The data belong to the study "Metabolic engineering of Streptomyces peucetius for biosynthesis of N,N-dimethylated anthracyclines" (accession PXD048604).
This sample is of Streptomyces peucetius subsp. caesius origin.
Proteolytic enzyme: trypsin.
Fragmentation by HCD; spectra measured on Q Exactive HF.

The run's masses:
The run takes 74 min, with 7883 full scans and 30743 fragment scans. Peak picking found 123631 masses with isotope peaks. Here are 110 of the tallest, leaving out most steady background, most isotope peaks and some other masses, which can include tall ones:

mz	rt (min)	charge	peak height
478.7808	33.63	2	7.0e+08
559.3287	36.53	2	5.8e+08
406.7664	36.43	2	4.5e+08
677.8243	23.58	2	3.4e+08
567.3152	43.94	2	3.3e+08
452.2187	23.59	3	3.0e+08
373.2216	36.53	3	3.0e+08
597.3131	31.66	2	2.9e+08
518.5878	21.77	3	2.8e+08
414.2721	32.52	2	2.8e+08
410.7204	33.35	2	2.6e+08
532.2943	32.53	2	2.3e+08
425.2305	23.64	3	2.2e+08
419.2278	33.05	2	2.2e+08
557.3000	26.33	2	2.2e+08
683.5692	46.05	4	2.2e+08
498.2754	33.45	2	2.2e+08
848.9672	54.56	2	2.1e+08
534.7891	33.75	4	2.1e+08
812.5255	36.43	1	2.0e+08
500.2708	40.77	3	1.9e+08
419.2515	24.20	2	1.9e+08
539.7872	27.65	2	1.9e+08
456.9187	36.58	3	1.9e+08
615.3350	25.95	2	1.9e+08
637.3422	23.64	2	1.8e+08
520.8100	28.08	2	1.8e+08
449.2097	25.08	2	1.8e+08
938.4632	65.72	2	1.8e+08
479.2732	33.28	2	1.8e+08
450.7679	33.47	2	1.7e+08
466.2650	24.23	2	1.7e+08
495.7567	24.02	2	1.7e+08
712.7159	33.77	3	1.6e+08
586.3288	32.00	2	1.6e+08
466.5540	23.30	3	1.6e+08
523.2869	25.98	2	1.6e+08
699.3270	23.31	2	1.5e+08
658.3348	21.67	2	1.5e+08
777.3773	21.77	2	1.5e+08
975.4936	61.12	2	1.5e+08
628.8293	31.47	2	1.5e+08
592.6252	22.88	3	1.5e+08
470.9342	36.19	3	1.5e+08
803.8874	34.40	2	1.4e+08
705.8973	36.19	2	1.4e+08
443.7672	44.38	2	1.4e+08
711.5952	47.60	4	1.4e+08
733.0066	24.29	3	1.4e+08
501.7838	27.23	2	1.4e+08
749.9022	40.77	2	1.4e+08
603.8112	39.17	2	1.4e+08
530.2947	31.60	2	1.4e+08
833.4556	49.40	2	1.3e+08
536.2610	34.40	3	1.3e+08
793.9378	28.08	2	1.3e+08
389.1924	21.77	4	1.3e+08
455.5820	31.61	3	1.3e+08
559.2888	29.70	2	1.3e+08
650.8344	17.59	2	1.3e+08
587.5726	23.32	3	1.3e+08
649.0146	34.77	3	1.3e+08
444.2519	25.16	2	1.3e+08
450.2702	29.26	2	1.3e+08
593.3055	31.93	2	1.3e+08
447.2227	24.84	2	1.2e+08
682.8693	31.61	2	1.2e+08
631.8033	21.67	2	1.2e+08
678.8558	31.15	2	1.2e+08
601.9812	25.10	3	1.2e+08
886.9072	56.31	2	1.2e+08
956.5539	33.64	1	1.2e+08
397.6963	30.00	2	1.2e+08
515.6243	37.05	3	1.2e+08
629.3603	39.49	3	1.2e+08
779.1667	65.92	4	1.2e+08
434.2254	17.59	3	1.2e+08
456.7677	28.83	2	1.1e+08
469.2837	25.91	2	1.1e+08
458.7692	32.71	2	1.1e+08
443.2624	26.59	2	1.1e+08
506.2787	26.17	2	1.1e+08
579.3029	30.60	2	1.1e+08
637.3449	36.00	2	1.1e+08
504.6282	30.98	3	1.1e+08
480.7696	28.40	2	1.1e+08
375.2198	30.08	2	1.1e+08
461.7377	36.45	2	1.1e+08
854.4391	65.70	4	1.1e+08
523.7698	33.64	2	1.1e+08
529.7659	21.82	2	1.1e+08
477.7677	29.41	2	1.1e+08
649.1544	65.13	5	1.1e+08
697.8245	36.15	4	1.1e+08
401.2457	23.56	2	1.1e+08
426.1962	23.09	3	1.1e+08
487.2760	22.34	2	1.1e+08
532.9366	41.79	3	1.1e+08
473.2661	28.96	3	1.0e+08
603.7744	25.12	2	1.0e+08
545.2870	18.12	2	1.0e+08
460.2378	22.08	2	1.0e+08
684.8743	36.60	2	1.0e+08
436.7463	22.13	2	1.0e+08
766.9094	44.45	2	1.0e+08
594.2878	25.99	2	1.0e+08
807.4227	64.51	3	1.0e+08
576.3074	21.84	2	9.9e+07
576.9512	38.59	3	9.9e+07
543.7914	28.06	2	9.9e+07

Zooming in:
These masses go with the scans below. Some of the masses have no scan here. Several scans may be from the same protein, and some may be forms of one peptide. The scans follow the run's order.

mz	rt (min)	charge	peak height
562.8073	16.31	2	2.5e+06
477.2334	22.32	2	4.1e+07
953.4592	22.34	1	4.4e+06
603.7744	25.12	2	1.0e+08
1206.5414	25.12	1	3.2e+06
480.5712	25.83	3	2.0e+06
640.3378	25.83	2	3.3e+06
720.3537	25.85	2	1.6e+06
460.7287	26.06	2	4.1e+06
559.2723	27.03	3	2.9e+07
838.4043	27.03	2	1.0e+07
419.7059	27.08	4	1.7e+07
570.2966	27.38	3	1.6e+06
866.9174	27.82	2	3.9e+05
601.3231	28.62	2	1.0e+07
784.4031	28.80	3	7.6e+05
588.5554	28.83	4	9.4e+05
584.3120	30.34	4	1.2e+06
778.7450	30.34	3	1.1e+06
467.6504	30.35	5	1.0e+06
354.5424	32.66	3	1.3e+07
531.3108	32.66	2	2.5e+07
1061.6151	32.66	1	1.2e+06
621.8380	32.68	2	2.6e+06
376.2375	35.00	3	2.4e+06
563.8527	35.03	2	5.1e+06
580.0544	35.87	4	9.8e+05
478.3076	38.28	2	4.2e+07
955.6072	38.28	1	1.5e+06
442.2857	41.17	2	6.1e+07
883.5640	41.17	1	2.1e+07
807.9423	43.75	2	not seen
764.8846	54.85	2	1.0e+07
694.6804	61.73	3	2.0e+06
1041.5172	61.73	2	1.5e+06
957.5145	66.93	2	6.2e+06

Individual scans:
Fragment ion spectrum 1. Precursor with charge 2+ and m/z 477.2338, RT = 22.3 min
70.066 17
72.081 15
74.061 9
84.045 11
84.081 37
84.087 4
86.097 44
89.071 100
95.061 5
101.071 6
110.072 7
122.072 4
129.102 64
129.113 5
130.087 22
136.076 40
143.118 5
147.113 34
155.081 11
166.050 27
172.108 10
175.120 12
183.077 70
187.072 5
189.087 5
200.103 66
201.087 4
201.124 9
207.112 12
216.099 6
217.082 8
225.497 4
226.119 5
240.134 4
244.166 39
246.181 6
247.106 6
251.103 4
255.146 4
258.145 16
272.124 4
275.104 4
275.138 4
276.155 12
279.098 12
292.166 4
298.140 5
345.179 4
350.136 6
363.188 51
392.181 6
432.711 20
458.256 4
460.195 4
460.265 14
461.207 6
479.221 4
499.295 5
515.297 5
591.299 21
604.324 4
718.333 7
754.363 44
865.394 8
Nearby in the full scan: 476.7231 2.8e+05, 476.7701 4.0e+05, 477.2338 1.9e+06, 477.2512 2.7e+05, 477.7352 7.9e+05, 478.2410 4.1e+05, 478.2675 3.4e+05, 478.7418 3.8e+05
Candidates:
- AQYDISEK - firm, 99%
Peaks accounted for:
immonium E-H2O: 84.045
immonium K-NH3: 84.081
immonium L/I: 86.097
immonium Q: 101.071
y1-H2O: 129.102
y1-NH3: 130.087
immonium Y: 136.076
y1: 147.113
a2: 172.108
b2-NH3: 183.077
internal SE-CO: 189.087
b2: 200.103
internal IS: 201.124
internal SE: 217.082
internal YD-CO: 251.103
y2-H2O: 258.145
y2: 276.155
internal YD: 279.098
y3-H2O: 345.179
y3: 363.188
internal YDI: 392.181
y7-H2O(2+): 432.711
y5: 591.299
y6: 754.363
y7-NH3: 865.394

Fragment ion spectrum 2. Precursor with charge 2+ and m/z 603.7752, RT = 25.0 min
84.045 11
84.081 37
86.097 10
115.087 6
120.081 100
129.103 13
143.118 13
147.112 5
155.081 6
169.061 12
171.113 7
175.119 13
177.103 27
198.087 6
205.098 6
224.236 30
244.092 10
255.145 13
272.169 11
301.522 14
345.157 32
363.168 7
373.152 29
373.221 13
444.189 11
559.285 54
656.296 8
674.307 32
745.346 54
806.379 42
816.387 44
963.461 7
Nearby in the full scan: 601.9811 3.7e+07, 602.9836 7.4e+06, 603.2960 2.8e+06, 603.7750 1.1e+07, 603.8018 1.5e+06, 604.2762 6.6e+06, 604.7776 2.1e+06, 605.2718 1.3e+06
Candidates:
- EGGFAADGETPR - firm, 99%
Peaks accounted for:
immonium E-H2O: 84.045
immonium F: 120.081
b2-H2O: 169.061
y1: 175.119
internal GF-CO: 177.103
internal GF: 205.098
b3: 244.092
y2-NH3: 255.145
y2: 272.169
b4-H2O: 373.152
y3: 373.221
b5-H2O: 444.189
y5: 559.285
y6-H2O: 656.296
y6: 674.307
y7: 745.346
y8: 816.387
y9: 963.461

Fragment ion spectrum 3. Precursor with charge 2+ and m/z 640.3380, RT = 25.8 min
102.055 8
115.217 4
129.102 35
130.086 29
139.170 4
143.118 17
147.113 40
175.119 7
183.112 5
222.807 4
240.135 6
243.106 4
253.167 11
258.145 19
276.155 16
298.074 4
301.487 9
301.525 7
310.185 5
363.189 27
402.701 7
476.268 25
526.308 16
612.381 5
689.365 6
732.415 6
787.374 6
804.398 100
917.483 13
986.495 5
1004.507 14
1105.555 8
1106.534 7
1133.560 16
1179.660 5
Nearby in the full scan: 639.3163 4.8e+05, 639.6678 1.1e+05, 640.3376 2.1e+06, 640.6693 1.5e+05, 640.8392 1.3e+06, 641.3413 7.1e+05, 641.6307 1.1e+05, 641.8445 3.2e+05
Compared with scan 1, this peptide measures about 326.21 Da heavier. Recurring here: that scan's y1, y2 and y3. Moved by the same mass: scan 1's b2 to 526.308 (b4 here).
Candidates:
- [Carbamidomethyl]-LRAQYDISEK - fair, 70%
- something else - speculative, 30%
Peaks accounted for:
immonium E: 102.055
y1-H2O: 129.102
y1-NH3: 130.086
a1: 143.118
y1: 147.113
y2-H2O: 258.145
y2: 276.155
b2-NH3: 310.185
y3: 363.189
b6(2+): 402.701
y4: 476.268
b4: 526.308
b5: 689.365
b6-NH3: 787.374
b6: 804.398
b7: 917.483
b8-H2O: 986.495
b8: 1004.507
a9: 1105.555
b9: 1133.560

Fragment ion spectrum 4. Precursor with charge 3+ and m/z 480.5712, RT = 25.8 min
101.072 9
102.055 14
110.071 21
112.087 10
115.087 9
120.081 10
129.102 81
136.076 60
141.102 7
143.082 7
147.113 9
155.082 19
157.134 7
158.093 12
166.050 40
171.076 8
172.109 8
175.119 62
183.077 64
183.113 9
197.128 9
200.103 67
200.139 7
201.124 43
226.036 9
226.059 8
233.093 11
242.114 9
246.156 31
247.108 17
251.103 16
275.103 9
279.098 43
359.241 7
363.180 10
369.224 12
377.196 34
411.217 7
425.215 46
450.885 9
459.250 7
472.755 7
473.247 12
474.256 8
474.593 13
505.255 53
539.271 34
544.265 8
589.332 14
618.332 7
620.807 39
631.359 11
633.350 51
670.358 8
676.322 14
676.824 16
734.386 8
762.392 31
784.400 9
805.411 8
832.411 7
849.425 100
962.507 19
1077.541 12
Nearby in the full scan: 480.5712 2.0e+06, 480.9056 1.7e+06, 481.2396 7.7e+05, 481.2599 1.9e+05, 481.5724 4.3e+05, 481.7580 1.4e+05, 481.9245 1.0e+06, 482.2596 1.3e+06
Against scan 1, this peptide measures about 486.24 Da heavier. The peaks in common include scan 1's b2. Moved by the same mass: that scan's y1 to 633.350 (y5 here), y2 to 762.392 (y6 here), y3 to 849.425 (y7 here), y5 to 1077.541 (y9 here).
Candidates:
- AQYDISEKQMAR - firm, 99%
Peaks accounted for:
immonium Q: 101.072
immonium E: 102.055
immonium R-NH3: 112.087
immonium Y: 136.076
y1-NH3: 158.093
a2: 172.109
y1: 175.119
b2-NH3: 183.077
internal IS-H2O: 183.113
b2: 200.103
internal IS: 201.124
y2: 246.156
internal YD-CO: 251.103
internal YD: 279.098
y3: 377.196
y7(2+): 425.215
y8-H2O(2+): 472.755
y8-NH3(2+): 473.247
y4: 505.255
y9(2+): 539.271
y10(2+): 620.807
y5: 633.350
y11-NH3(2+): 676.322
y11-NH3(2+) isotope: 676.824
y6: 762.392
y7: 849.425
y8: 962.507
y9: 1077.541

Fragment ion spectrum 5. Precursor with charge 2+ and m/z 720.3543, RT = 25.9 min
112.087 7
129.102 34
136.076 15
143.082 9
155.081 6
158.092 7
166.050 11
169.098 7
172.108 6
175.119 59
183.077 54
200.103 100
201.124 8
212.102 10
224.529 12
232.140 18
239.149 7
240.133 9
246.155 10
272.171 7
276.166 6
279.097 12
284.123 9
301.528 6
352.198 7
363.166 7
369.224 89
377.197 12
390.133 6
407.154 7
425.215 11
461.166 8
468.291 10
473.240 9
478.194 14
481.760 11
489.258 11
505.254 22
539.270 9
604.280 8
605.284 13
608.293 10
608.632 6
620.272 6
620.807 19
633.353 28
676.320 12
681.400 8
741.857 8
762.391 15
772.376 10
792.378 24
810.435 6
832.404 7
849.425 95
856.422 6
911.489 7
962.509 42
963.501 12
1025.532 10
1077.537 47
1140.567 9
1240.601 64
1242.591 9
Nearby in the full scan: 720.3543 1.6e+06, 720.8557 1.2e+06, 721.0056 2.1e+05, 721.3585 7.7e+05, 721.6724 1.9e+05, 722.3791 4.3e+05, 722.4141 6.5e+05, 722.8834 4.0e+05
The same neutral mass as scan 4, at another charge and at about the same time. Shared peaks include scan 4's y5, y6, y7, y7(2+), y8, y9, y9(2+) and y10(2+).
Candidates:
- AQYDISEKQMAR - firm, 99%
Peaks accounted for:
immonium R-NH3: 112.087
immonium Y: 136.076
y1-NH3: 158.092
a2: 172.108
y1: 175.119
b2-NH3: 183.077
b2: 200.103
internal IS: 201.124
y2: 246.155
internal YD: 279.097
b3: 363.166
y3: 377.197
internal QYD: 407.154
y7(2+): 425.215
b4-NH3: 461.166
y8-NH3(2+): 473.240
b4: 478.194
y8(2+): 481.760
y4: 505.254
y9(2+): 539.270
y10(2+): 620.807
y5: 633.353
y11-NH3(2+): 676.320
y6: 762.391
y7-NH3: 832.404
y7: 849.425
y8: 962.509
y9: 1077.537
y10: 1240.601
Looks chimeric with: AASADNTENVVPPR, charge 2, m/z 720.86; its peaks: b2 143.082, y2 272.171, y3 369.224, y4 468.291, y6 681.400, y8 911.489, y9 1025.532, y10 1140.567

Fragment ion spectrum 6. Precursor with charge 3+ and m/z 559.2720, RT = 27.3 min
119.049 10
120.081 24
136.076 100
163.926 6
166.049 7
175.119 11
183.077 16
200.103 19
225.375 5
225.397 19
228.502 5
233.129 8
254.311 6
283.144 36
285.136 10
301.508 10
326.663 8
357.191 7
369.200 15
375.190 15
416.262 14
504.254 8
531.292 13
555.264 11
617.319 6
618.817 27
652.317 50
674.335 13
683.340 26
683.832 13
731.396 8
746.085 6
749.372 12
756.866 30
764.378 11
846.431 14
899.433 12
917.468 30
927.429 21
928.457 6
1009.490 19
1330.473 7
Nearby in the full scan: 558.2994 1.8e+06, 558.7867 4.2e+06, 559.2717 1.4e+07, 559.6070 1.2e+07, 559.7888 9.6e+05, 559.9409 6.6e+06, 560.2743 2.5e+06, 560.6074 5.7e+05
Candidates:
- YFEARPYPPGEHGR - firm, 99%
Peaks accounted for:
immonium F: 120.081
immonium Y: 136.076
y1: 175.119
a2: 283.144
y6(2+): 326.663
internal EAR: 357.191
y3: 369.200
y7(2+): 375.190
internal FEAR: 504.254
y5: 555.264
y11(2+): 618.817
y6: 652.317
y12-H2O(2+): 674.335
y12(2+): 683.340
y7: 749.372
y13(2+): 756.866
b6: 764.378
b7: 927.429
y9: 1009.490

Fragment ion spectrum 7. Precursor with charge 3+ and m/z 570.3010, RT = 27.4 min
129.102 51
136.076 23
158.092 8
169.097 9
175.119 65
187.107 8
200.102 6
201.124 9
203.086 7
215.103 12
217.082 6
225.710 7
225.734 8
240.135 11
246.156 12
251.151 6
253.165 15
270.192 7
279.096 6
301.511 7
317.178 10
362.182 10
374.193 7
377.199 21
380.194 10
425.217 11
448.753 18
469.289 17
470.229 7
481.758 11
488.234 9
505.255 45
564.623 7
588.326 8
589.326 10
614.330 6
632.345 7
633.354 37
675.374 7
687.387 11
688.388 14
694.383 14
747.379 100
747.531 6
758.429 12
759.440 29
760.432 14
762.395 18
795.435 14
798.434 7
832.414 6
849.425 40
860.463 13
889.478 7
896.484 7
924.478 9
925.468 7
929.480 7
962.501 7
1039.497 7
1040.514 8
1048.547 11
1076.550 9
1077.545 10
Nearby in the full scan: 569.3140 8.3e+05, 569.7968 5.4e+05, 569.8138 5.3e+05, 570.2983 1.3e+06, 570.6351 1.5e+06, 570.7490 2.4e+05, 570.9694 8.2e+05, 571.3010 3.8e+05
Against scan 5, the neutral mass is about 269.19 Da heavier. Recurring here: that scan's y4, y5, y6, y7, y7(2+), y8, y8(2+) and y9. Shifted by that mass: scan 5's b2 to 469.289 (b4 here), b4 to 747.379 (b6 here).
Candidates:
- LRAQYDISEKQMAR - firm, 99%
Peaks accounted for:
immonium Y: 136.076
y1-NH3: 158.092
y1: 175.119
internal AQ: 200.102
internal IS: 201.124
internal MA: 203.086
internal SE: 217.082
y2: 246.156
b2-NH3: 253.165
b2: 270.192
internal YD: 279.096
y5(2+): 317.178
b6(2+): 374.193
y3: 377.199
y7(2+): 425.217
b4: 469.289
y8(2+): 481.758
y4-NH3: 488.234
y4: 505.255
p-NH3(3+): 564.623
y5: 633.354
b6: 747.379
y6: 762.395
y7: 849.425
b7: 860.463
b8-H2O: 929.480
y8: 962.501
y9: 1077.545

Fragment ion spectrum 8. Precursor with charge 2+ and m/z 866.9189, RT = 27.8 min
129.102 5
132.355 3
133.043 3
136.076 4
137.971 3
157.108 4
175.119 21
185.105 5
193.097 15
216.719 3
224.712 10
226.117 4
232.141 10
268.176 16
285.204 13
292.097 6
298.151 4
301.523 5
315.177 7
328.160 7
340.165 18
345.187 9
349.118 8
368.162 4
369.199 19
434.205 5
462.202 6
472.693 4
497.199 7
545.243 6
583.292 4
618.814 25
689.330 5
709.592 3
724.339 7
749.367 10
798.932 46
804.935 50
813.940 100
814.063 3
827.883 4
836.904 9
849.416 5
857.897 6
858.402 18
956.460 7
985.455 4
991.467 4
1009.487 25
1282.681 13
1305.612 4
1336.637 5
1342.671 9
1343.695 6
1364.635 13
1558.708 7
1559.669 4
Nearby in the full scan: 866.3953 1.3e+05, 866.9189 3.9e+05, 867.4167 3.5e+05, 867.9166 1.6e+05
Compared with scan 6, the neutral mass is about 57.03 Da heavier. Shared peaks include scan 6's y1, y3, y7, y9 and y11(2+).
Candidates:
- [Carbamidomethyl]-YFEARPYPPGEHGR - fair, 70%
- something else - speculative, 30%
Peaks accounted for:
immonium Y: 136.076
y1-H2O: 157.108
y1: 175.119
a1: 193.097
y2: 232.141
a2: 340.165
b2: 368.162
y3: 369.199
b3: 497.199
y10(2+): 583.292
y11(2+): 618.814
b5: 724.339
y7: 749.367
p-H2O(2+): 857.897
p-NH3(2+): 858.402
y9-H2O: 991.467
y9: 1009.487
a11: 1336.637
b11: 1364.635
b13: 1558.708

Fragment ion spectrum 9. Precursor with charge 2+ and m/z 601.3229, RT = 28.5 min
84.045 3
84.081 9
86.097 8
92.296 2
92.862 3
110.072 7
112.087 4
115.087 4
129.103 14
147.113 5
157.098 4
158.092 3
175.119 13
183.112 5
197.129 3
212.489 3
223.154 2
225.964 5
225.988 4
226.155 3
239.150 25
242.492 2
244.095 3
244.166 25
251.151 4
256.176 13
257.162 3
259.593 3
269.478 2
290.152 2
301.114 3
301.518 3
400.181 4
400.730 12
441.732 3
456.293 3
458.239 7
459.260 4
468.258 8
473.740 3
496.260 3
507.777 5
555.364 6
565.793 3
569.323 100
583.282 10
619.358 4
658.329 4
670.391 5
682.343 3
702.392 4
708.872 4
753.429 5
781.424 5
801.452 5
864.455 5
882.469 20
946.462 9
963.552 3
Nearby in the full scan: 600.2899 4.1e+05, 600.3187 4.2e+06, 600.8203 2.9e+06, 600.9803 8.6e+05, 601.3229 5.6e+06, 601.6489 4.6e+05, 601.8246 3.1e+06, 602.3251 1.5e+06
Candidates:
- VRPDDVVM[Oxidation]VR - firm, 99%
Peaks accounted for:
immonium R-NH3: 112.087
y1-NH3: 158.092
y1: 175.119
b2-NH3: 239.150
b2: 256.176
y2-NH3: 257.162
y4-CH4SO: 456.293
b4: 468.258
y8(2+): 473.740
p-CH4SO(2+): 569.323
b5: 583.282
y5: 619.358
y6-CH4SO: 670.391
b6: 682.343
b7: 781.424
b8-CH4SO: 864.455
y8-CH4SO: 882.469
y8: 946.462

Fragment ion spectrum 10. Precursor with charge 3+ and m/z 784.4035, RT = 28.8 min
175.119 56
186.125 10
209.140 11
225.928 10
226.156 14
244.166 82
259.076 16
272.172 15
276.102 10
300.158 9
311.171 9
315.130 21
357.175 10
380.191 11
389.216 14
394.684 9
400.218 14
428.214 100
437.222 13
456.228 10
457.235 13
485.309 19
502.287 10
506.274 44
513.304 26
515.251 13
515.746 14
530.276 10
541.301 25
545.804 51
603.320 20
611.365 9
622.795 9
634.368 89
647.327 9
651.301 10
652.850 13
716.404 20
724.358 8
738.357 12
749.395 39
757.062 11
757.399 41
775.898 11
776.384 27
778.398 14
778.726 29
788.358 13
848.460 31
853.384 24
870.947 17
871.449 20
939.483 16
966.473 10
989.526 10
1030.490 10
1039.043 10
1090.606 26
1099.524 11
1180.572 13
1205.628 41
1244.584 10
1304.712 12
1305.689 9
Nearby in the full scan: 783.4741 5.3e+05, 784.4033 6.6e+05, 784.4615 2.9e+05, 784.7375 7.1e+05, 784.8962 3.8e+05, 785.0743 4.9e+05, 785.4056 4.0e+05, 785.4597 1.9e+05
Candidates:
- QM[Oxidation]VVHGHIEVN[Deamidated]GGKVDKPSFR - firm, 99%
Peaks accounted for:
y1: 175.119
internal GK: 186.125
internal KP: 226.156
b2-NH3: 259.076
b2: 276.102
b3-CH4SO: 311.171
internal HIE: 380.191
b7-NH3(2+): 394.684
internal GKVD: 400.218
internal DKPS: 428.214
b4-H2O: 456.228
y4: 506.274
b9-H2O(2+): 515.251
b9-NH3(2+): 515.746
y10(2+): 545.804
y11(2+): 603.320
b11-NH3(2+): 622.795
y5: 634.368
b6-NH3: 651.301
y12(2+): 652.850
y6: 749.395
p-H2O(3+): 778.398
p-NH3(3+): 778.726
b7-NH3: 788.358
y7: 848.460
y16(2+): 870.947
y16(2+) isotope: 871.449
y17(2+): 939.483
b9-NH3: 1030.490
y10: 1090.606
y11: 1205.628
b11-NH3: 1244.584
y12: 1304.712

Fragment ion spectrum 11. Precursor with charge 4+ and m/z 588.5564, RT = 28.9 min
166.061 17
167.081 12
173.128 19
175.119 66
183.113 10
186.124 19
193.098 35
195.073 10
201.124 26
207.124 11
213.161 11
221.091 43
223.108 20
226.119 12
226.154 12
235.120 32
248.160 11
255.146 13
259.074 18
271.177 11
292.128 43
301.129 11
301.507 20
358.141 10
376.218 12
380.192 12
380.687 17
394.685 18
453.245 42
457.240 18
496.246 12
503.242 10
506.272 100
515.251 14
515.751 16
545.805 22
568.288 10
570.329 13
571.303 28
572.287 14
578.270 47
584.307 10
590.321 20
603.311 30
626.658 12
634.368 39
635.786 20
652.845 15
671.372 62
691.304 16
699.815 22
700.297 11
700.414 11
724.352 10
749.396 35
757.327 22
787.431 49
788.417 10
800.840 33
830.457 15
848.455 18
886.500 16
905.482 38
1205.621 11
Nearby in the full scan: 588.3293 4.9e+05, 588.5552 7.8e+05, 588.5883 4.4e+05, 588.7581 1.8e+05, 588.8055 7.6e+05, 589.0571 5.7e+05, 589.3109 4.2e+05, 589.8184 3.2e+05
The same neutral mass as scan 10, in a different charge state and at about the same time. Shared peaks include scan 10's y4, y5, y6, y7, y10(2+), y11, y11(2+) and y12(2+).
Candidates:
- QM[Oxidation]VVHGHIEVN[Deamidated]GGKVDKPSFR - good, 85%
- QM[Oxidation]VVHGHIEVN[Deamidated]GKGVDKPSFR - speculative, 5%
These differ by one swap of neighbours.
Peaks accounted for (first sequence):
y1: 175.119
b2-NH3: 259.074
b3-NH3: 358.141
internal HIE: 380.192
b7-NH3(2+): 394.685
y4: 506.272
b9-H2O(2+): 515.251
b9-NH3(2+): 515.751
y10(2+): 545.805
p-NH3(4+): 584.307
y11(2+): 603.311
y17(3+): 626.658
y5: 634.368
y12(2+): 652.845
y6: 749.396
y7-H2O: 830.457
y7: 848.455
y11: 1205.621

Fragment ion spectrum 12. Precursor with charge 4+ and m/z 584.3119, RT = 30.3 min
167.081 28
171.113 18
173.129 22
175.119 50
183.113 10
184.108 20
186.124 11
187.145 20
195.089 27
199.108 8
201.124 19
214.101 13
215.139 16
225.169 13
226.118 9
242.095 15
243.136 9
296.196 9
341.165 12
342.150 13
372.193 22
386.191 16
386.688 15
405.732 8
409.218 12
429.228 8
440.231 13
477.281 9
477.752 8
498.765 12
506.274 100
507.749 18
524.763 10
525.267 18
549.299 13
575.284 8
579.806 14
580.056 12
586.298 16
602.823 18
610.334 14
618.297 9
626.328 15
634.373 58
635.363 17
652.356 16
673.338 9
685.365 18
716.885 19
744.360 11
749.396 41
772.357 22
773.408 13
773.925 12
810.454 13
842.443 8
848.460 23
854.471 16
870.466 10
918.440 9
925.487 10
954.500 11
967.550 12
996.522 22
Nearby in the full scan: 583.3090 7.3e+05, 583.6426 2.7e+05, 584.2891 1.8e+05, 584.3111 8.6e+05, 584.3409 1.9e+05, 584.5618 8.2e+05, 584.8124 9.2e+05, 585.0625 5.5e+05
Relative to scan 10, this peptide measures about 16.97 Da lighter. Recurring here: scan 10's y1, y4, y5, y6 and y7.
Candidates:
- QMVVHGHIEVNGGKVDKPSFR - firm, 99%
Peaks accounted for:
y1: 175.119
internal GK: 186.124
internal HG: 195.089
b2-H2O: 242.095
b3-H2O: 341.165
b3-NH3: 342.150
b7-H2O(2+): 386.191
b7-NH3(2+): 386.688
y3: 409.218
b4-H2O: 440.231
y4: 506.274
b9-NH3(2+): 507.749
p-H2O(4+): 579.806
p-NH3(4+): 580.056
y11(2+): 602.823
y17(3+): 626.328
y5: 634.373
y12(2+): 652.356
y13(2+): 716.885
y6: 749.396
b7-NH3: 772.357
y14(2+): 773.408
y7: 848.460
y16(2+): 870.466
b18-H2O(2+): 954.500

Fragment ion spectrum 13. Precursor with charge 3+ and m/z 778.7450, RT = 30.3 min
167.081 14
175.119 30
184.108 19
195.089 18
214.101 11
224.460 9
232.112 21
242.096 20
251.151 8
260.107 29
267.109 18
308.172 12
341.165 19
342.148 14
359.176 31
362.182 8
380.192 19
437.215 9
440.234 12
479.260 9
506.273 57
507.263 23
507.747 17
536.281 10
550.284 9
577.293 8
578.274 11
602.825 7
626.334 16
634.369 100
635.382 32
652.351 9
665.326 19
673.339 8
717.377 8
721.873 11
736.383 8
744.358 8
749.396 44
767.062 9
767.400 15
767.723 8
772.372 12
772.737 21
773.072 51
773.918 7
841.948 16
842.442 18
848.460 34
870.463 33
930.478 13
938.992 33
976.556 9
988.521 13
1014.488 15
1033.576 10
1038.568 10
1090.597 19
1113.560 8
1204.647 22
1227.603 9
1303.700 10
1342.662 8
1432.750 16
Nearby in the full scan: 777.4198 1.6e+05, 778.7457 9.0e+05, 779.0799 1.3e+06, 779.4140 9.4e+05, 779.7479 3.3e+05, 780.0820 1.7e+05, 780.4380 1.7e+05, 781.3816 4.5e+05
The same neutral mass as scan 12, at another charge and at about the same time. The peaks in common include scan 12's y1, y4, y5, y6, y7, y11(2+), y12(2+) and y16(2+).
Candidates:
- QMVVHGHIEVNGGKVDKPSFR - firm, 99%
Peaks accounted for:
y1: 175.119
internal HG: 195.089
a2: 232.112
b2-H2O: 242.096
internal HI: 251.151
b2: 260.107
internal GHI: 308.172
b3-H2O: 341.165
b3-NH3: 342.148
b3: 359.176
internal HIE-H2O: 362.182
internal HIE: 380.192
internal GHIE: 437.215
b4-H2O: 440.234
internal HIEV: 479.260
y4: 506.273
b9-NH3(2+): 507.747
b5-H2O: 577.293
b5-NH3: 578.274
y11(2+): 602.825
y5: 634.369
y12(2+): 652.351
y6: 749.396
p-H2O(3+): 772.737
p-NH3(3+): 773.072
y15(2+): 841.948
y15(2+) isotope: 842.442
y7: 848.460
y16(2+): 870.463
y17-NH3(2+): 930.478
y17(2+): 938.992
y8: 976.556
y18(2+): 988.521
b9-NH3: 1014.488
y9: 1033.576
y10: 1090.597
b10-NH3: 1113.560
y11: 1204.647
b11-NH3: 1227.603
y12: 1303.700
y13: 1432.750

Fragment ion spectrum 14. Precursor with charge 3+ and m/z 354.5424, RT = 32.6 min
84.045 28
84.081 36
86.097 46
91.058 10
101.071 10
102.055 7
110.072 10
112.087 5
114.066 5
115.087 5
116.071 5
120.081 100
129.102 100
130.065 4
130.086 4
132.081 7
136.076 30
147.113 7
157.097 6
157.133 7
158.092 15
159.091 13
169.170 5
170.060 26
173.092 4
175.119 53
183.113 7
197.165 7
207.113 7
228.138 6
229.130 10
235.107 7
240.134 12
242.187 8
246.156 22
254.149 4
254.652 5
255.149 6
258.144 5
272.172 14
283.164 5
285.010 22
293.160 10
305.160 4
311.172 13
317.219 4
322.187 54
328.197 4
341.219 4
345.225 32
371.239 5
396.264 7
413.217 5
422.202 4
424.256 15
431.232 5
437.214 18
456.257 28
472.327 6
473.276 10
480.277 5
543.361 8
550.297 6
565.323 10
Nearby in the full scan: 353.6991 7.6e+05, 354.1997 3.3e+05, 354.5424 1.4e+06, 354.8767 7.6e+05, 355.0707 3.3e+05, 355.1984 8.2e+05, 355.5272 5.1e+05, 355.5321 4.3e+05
Candidates:
- EKALFQVAR - firm, 99%
Peaks accounted for:
immonium E-H2O: 84.045
immonium K-NH3: 84.081
immonium L/I: 86.097
immonium Q: 101.071
a1: 102.055
immonium R-NH3: 112.087
immonium F: 120.081
y1-NH3: 158.092
y1: 175.119
y2-NH3: 229.130
b2-H2O: 240.134
y2: 246.156
b2: 258.144
b3-H2O: 311.172
y3-NH3: 328.197
y3: 345.225
b4-H2O: 424.256
y4-NH3: 456.257

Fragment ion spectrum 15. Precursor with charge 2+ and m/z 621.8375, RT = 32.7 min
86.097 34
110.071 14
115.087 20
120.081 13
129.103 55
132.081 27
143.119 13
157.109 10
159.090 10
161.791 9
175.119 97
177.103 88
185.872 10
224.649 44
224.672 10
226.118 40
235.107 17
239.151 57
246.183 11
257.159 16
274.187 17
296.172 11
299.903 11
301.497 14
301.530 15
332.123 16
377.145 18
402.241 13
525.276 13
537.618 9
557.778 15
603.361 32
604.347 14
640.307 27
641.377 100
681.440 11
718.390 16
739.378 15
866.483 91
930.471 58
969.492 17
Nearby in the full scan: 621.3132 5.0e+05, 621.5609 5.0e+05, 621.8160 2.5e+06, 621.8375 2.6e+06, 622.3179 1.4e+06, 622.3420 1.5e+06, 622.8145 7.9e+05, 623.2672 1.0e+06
Candidates:
- [Carbamidomethyl]-VRPDDVVMVR - fair, 70%
- something else - speculative, 30%
Peaks accounted for:
a1: 129.103
y1-H2O: 157.109
y1: 175.119
y2-NH3: 257.159
y2: 274.187
b2-NH3: 296.172
b4: 525.276
y5: 603.361
b5: 640.307
y6: 718.390
b6: 739.378
y8: 930.471

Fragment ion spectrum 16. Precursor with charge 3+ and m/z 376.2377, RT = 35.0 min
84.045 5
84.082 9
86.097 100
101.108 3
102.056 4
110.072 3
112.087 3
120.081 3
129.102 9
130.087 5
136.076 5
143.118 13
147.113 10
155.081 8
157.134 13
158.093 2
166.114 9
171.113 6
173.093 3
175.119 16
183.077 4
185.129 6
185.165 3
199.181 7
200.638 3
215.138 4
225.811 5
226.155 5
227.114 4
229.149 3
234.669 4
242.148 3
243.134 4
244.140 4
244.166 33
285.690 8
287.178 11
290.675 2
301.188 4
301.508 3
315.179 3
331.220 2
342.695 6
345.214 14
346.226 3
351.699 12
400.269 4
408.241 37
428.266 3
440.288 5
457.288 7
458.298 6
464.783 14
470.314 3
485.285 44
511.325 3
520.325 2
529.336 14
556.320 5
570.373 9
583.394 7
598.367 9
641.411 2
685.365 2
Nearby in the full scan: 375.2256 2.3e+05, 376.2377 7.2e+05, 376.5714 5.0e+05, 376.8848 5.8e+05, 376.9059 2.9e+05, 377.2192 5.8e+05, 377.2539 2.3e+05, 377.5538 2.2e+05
Candidates:
- SRALGIALTPK - firm, 99%
Peaks accounted for:
immonium K-NH3: 84.082
immonium L/I: 86.097
immonium K: 101.108
immonium R-NH3: 112.087
y1-H2O: 129.102
y1-NH3: 130.087
internal LG-CO: 143.118
y1: 147.113
internal AL-CO: 157.134
b3(2+): 158.093
internal LG: 171.113
internal AL: 185.129
internal LT: 215.138
y2-H2O: 226.155
b2-NH3: 227.114
internal ALG: 242.148
b2: 244.140
y2: 244.166
a3: 287.178
b3: 315.179
y3: 345.214
a4: 400.269
b4: 428.266
y4-H2O: 440.288
a5: 457.288
y4: 458.298
b5: 485.285
y5-H2O: 511.325
y5: 529.336
a6: 570.373
b6: 598.367

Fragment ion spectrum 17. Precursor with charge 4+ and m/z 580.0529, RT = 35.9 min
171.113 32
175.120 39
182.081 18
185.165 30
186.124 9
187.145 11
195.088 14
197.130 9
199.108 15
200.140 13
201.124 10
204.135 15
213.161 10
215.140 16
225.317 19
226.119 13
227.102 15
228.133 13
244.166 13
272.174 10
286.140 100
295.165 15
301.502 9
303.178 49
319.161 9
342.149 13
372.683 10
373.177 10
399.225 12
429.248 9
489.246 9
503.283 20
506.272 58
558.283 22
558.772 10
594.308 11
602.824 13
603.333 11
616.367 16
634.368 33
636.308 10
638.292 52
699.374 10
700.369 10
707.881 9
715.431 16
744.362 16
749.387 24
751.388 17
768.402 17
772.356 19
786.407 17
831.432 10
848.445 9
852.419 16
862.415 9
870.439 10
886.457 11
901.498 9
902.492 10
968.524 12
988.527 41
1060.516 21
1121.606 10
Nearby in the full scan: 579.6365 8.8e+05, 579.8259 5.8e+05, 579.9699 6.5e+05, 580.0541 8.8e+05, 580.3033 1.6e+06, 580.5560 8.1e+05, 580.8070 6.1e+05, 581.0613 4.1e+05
Compared with scan 13, this peptide measures about 17.03 Da lighter. The peaks in common include that scan's y1, y4, y5, y6, y11(2+) and y18(2+). Moved by the same mass: scan 13's b3 to 342.149.
Candidates:
- [Gln->pyro-Glu]-QMVVHGHIEVNGGKVDKPSFR - good, 90%
Peaks accounted for:
y1: 175.120
b3: 342.149
y4-NH3: 489.246
y4: 506.272
y11-NH3(2+): 594.308
y11(2+): 602.824
y5: 634.368
y13-H2O(2+): 707.881
a7: 744.362
y6: 749.387
b7: 772.356
y7-NH3: 831.432
y18(2+): 988.527
Looks chimeric with: VASGEVLALDGK, charge 2, m/z 579.82; its peaks: b2 171.113, y2 204.135, y3 319.161, y5 503.283, y6 616.367, y7 715.431, y9 901.498

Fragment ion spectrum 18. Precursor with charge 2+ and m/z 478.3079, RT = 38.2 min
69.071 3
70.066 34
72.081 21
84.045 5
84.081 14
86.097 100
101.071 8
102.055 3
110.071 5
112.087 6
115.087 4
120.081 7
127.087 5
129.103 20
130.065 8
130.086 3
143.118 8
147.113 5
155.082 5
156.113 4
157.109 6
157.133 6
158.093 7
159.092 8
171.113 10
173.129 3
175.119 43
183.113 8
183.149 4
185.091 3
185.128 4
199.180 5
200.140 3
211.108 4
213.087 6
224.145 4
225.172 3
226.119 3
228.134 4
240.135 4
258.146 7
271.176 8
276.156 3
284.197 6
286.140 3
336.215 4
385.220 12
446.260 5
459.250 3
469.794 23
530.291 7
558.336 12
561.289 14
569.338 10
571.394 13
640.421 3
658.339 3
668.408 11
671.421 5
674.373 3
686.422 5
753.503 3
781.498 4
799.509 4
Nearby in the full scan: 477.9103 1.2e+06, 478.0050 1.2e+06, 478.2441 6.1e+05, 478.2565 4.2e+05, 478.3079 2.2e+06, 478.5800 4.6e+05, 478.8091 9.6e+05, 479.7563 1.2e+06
Candidates:
- RLDALVLR - firm, 99%
Peaks accounted for:
immonium V: 72.081
immonium L/I: 86.097
immonium R-NH3: 112.087
y1-H2O: 157.109
internal AL-CO: 157.133
y1-NH3: 158.093
y1: 175.119
internal AL: 185.128
y2-NH3: 271.176
internal ALV: 284.197
b3: 385.220
p-NH3(2+): 469.794
b5: 569.338
y5: 571.394
b6: 668.408
y6: 686.422
a7: 753.503
b7: 781.498
y7: 799.509

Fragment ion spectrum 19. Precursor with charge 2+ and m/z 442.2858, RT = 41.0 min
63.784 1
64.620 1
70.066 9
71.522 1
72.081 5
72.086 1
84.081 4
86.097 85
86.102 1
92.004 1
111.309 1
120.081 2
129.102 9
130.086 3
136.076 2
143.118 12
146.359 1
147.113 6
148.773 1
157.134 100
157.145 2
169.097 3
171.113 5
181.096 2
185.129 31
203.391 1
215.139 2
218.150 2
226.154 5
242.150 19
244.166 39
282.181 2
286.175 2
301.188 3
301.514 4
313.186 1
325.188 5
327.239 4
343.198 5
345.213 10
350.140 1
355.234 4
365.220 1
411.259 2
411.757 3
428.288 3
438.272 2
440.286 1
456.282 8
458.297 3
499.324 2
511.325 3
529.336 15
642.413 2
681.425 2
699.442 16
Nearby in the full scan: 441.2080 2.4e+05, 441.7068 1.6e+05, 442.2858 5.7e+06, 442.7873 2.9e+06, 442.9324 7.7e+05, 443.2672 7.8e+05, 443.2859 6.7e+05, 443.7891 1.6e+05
Compared with scan 16, the neutral mass is about 243.13 Da lighter. The peaks in common include scan 16's y1, y2, y3, y4 and y5. Moved by the same mass: that scan's b4 to 185.129 (b2 here), b5 to 242.150 (b3 here), b6 to 355.234 (b4 here).
Candidates:
- ALGIALTPK - firm, 99%
Peaks accounted for:
immonium P: 70.066
immonium K-NH3: 84.081
immonium L/I: 86.097
y1-H2O: 129.102
y1-NH3: 130.086
internal LG-CO: 143.118
y1: 147.113
a2: 157.134
internal LG: 171.113
b2: 185.129
internal LT: 215.139
y2-H2O: 226.154
b3: 242.150
y2: 244.166
internal ALT: 286.175
a4: 327.239
y3: 345.213
b4: 355.234
y4-H2O: 440.286
y4: 458.297
y5-H2O: 511.325
y5: 529.336
y6: 642.413
y7-H2O: 681.425
y7: 699.442

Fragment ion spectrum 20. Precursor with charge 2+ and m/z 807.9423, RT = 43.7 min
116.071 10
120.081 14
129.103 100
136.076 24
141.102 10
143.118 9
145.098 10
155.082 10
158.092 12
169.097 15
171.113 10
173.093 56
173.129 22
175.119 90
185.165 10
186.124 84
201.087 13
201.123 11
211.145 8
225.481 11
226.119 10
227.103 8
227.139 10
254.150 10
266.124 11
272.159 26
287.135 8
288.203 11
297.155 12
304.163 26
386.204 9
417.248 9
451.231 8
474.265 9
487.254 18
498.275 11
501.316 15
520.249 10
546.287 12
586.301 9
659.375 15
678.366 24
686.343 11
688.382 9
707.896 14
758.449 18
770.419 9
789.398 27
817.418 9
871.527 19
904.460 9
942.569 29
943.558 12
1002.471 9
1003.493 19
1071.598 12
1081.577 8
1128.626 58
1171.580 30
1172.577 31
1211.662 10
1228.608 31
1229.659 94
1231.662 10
Candidates:
- AEGKTGEALVIELER - firm, 99%
Peaks accounted for:
y1-NH3: 158.092
a2: 173.093
y1: 175.119
internal GK: 186.124
b2: 201.087
y2-NH3: 287.135
y2: 304.163
b4: 386.204
y3: 417.248
b5: 487.254
y4: 546.287
y5: 659.375
y13(2+): 707.896
y6: 758.449
y7: 871.527
y8: 942.569
y9: 1071.598
y10: 1128.626
y11-H2O: 1211.662
y11: 1229.659

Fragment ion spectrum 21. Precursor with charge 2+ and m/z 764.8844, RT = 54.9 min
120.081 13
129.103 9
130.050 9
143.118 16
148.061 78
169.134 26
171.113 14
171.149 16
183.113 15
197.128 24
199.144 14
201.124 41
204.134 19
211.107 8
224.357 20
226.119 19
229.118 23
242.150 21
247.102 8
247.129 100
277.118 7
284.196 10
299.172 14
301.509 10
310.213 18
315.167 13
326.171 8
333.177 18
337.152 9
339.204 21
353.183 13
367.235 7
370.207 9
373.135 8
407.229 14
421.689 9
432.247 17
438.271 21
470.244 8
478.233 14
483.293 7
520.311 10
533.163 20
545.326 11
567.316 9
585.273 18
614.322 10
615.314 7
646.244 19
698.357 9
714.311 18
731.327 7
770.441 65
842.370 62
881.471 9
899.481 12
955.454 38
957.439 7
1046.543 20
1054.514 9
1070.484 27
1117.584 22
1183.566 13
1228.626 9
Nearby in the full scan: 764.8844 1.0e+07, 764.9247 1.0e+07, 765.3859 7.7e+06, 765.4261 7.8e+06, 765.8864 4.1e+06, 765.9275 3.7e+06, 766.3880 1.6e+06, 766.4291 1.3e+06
Candidates:
- EVPVIC[Carbamidomethyl]DEQLVVE - firm, 99%
Peaks accounted for:
y1-H2O: 130.050
y1: 148.061
a2: 201.124
b2-H2O: 211.107
b2: 229.118
y2: 247.129
internal PVI: 310.213
b3: 326.171
internal DEQ: 373.135
b4-H2O: 407.229
internal PVIC[Carbamidomethyl]: 470.244
b5-H2O: 520.311
internal C[Carbamidomethyl]DEQ: 533.163
internal PVIC[Carbamidomethyl]D: 585.273
b6: 698.357
internal PVIC[Carbamidomethyl]DE: 714.311
b9: 1070.484
b10: 1183.566

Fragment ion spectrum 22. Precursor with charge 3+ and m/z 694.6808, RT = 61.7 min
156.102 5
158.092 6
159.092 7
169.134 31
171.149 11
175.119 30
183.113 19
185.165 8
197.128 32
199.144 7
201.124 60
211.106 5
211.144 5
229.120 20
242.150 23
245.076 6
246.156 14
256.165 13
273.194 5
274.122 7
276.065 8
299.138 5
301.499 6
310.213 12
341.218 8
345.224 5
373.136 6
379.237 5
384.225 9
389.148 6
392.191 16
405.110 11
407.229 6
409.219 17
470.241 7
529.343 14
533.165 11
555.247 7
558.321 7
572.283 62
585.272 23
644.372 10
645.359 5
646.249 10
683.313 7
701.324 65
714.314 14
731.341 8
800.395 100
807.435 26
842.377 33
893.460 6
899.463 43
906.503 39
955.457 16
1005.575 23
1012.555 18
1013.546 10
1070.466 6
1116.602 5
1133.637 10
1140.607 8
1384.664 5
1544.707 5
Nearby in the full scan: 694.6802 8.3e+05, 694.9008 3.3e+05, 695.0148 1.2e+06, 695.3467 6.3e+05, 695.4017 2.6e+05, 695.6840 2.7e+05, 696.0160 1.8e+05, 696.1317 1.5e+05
Against scan 21, the neutral mass is about 553.27 Da heavier. The peaks in common include that scan's b2. Shifted by that mass: that scan's y1 to 701.324 (y5 here), y2 to 800.395 (y6 here).
Candidates:
- EVPVIC[Carbamidomethyl]DEQLVVEYYAR - firm, 99%
Peaks accounted for:
y1-NH3: 158.092
internal VP-CO: 169.134
internal VV-CO: 171.149
y1: 175.119
internal VP: 197.128
internal VV: 199.144
a2: 201.124
b2-H2O: 211.106
b2: 229.120
internal QL: 242.150
internal DE: 245.076
y2: 246.156
internal IC[Carbamidomethyl]: 274.122
internal C[Carbamidomethyl]D: 276.065
internal PVI: 310.213
internal QLV: 341.218
internal DEQ: 373.136
internal IC[Carbamidomethyl]D: 389.148
y3-NH3: 392.191
internal C[Carbamidomethyl]DE: 405.110
b4-H2O: 407.229
y3: 409.219
internal PVIC[Carbamidomethyl]: 470.241
internal C[Carbamidomethyl]DEQ: 533.165
internal VEYY: 555.247
y4: 572.283
internal PVIC[Carbamidomethyl]D: 585.272
y5-H2O: 683.313
y5: 701.324
internal PVIC[Carbamidomethyl]DE: 714.314
y6: 800.395
y7: 899.463
y8: 1012.555
y9: 1140.607
y11: 1384.664
y12: 1544.707

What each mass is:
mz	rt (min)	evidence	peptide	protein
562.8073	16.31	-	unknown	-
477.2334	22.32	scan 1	AQYDISEK	rpsD
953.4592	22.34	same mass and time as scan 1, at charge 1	AQYDISEK	rpsD
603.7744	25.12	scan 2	EGGFAADGETPR	rpsD
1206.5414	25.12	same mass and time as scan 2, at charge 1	EGGFAADGETPR	rpsD
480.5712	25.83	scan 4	AQYDISEKQMAR	rpsD
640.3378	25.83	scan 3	[Carbamidomethyl]-LRAQYDISEK (uncertain)	rpsD, if the peptide is right
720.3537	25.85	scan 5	AQYDISEKQMAR	rpsD
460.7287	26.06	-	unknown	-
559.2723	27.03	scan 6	YFEARPYPPGEHGR	rpsD
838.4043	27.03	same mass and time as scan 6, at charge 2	YFEARPYPPGEHGR	rpsD
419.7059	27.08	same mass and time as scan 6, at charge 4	YFEARPYPPGEHGR	rpsD
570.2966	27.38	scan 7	LRAQYDISEKQMAR	rpsD
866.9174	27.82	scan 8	[Carbamidomethyl]-YFEARPYPPGEHGR (uncertain)	rpsD, if the peptide is right
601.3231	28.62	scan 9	VRPDDVVM[Oxidation]VR	rpsD
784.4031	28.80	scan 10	QM[Oxidation]VVHGHIEVN[Deamidated]GGKVDKPSFR	rpsD
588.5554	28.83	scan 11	QM[Oxidation]VVHGHIEVN[Deamidated]GGKVDKPSFR	rpsD
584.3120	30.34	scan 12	QMVVHGHIEVNGGKVDKPSFR	rpsD
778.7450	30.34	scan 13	QMVVHGHIEVNGGKVDKPSFR	rpsD
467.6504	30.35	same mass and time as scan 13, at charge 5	QMVVHGHIEVNGGKVDKPSFR	rpsD
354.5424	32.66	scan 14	EKALFQVAR	rpsD
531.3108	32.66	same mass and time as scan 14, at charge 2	EKALFQVAR	rpsD
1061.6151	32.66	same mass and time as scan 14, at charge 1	EKALFQVAR	rpsD
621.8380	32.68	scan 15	[Carbamidomethyl]-VRPDDVVMVR (uncertain)	rpsD, if the peptide is right
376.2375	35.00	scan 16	SRALGIALTPK	rpsD
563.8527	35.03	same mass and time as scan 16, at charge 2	SRALGIALTPK	rpsD
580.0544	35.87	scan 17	[Gln->pyro-Glu]-QMVVHGHIEVNGGKVDKPSFR	rpsD
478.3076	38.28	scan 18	RLDALVLR	rpsD
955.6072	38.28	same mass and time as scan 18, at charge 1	RLDALVLR	rpsD
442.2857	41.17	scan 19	ALGIALTPK	rpsD
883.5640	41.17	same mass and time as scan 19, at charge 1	ALGIALTPK	rpsD
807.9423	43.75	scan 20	AEGKTGEALVIELER	rpsD
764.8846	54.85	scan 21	EVPVIC[Carbamidomethyl]DEQLVVE	rpsD
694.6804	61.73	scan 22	EVPVIC[Carbamidomethyl]DEQLVVEYYAR	rpsD
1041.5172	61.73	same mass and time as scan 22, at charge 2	EVPVIC[Carbamidomethyl]DEQLVVEYYAR	rpsD
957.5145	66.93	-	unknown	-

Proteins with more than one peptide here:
- Scans 1, 2, 4, 5, 6, 7, 9, 10, 11, 12, 13, 14, 16, 17, 18, 19, 20, 21 and 22: 14 peptides of Small ribosomal subunit protein uS4 (rpsD, A0ABY6I291). These scans cover residues 12-22, 26-39, 57-70, 78-100, 112-142, 147-167 and 188-204 of its 204 residues. Scans 3, 8 and 15 may belong here too.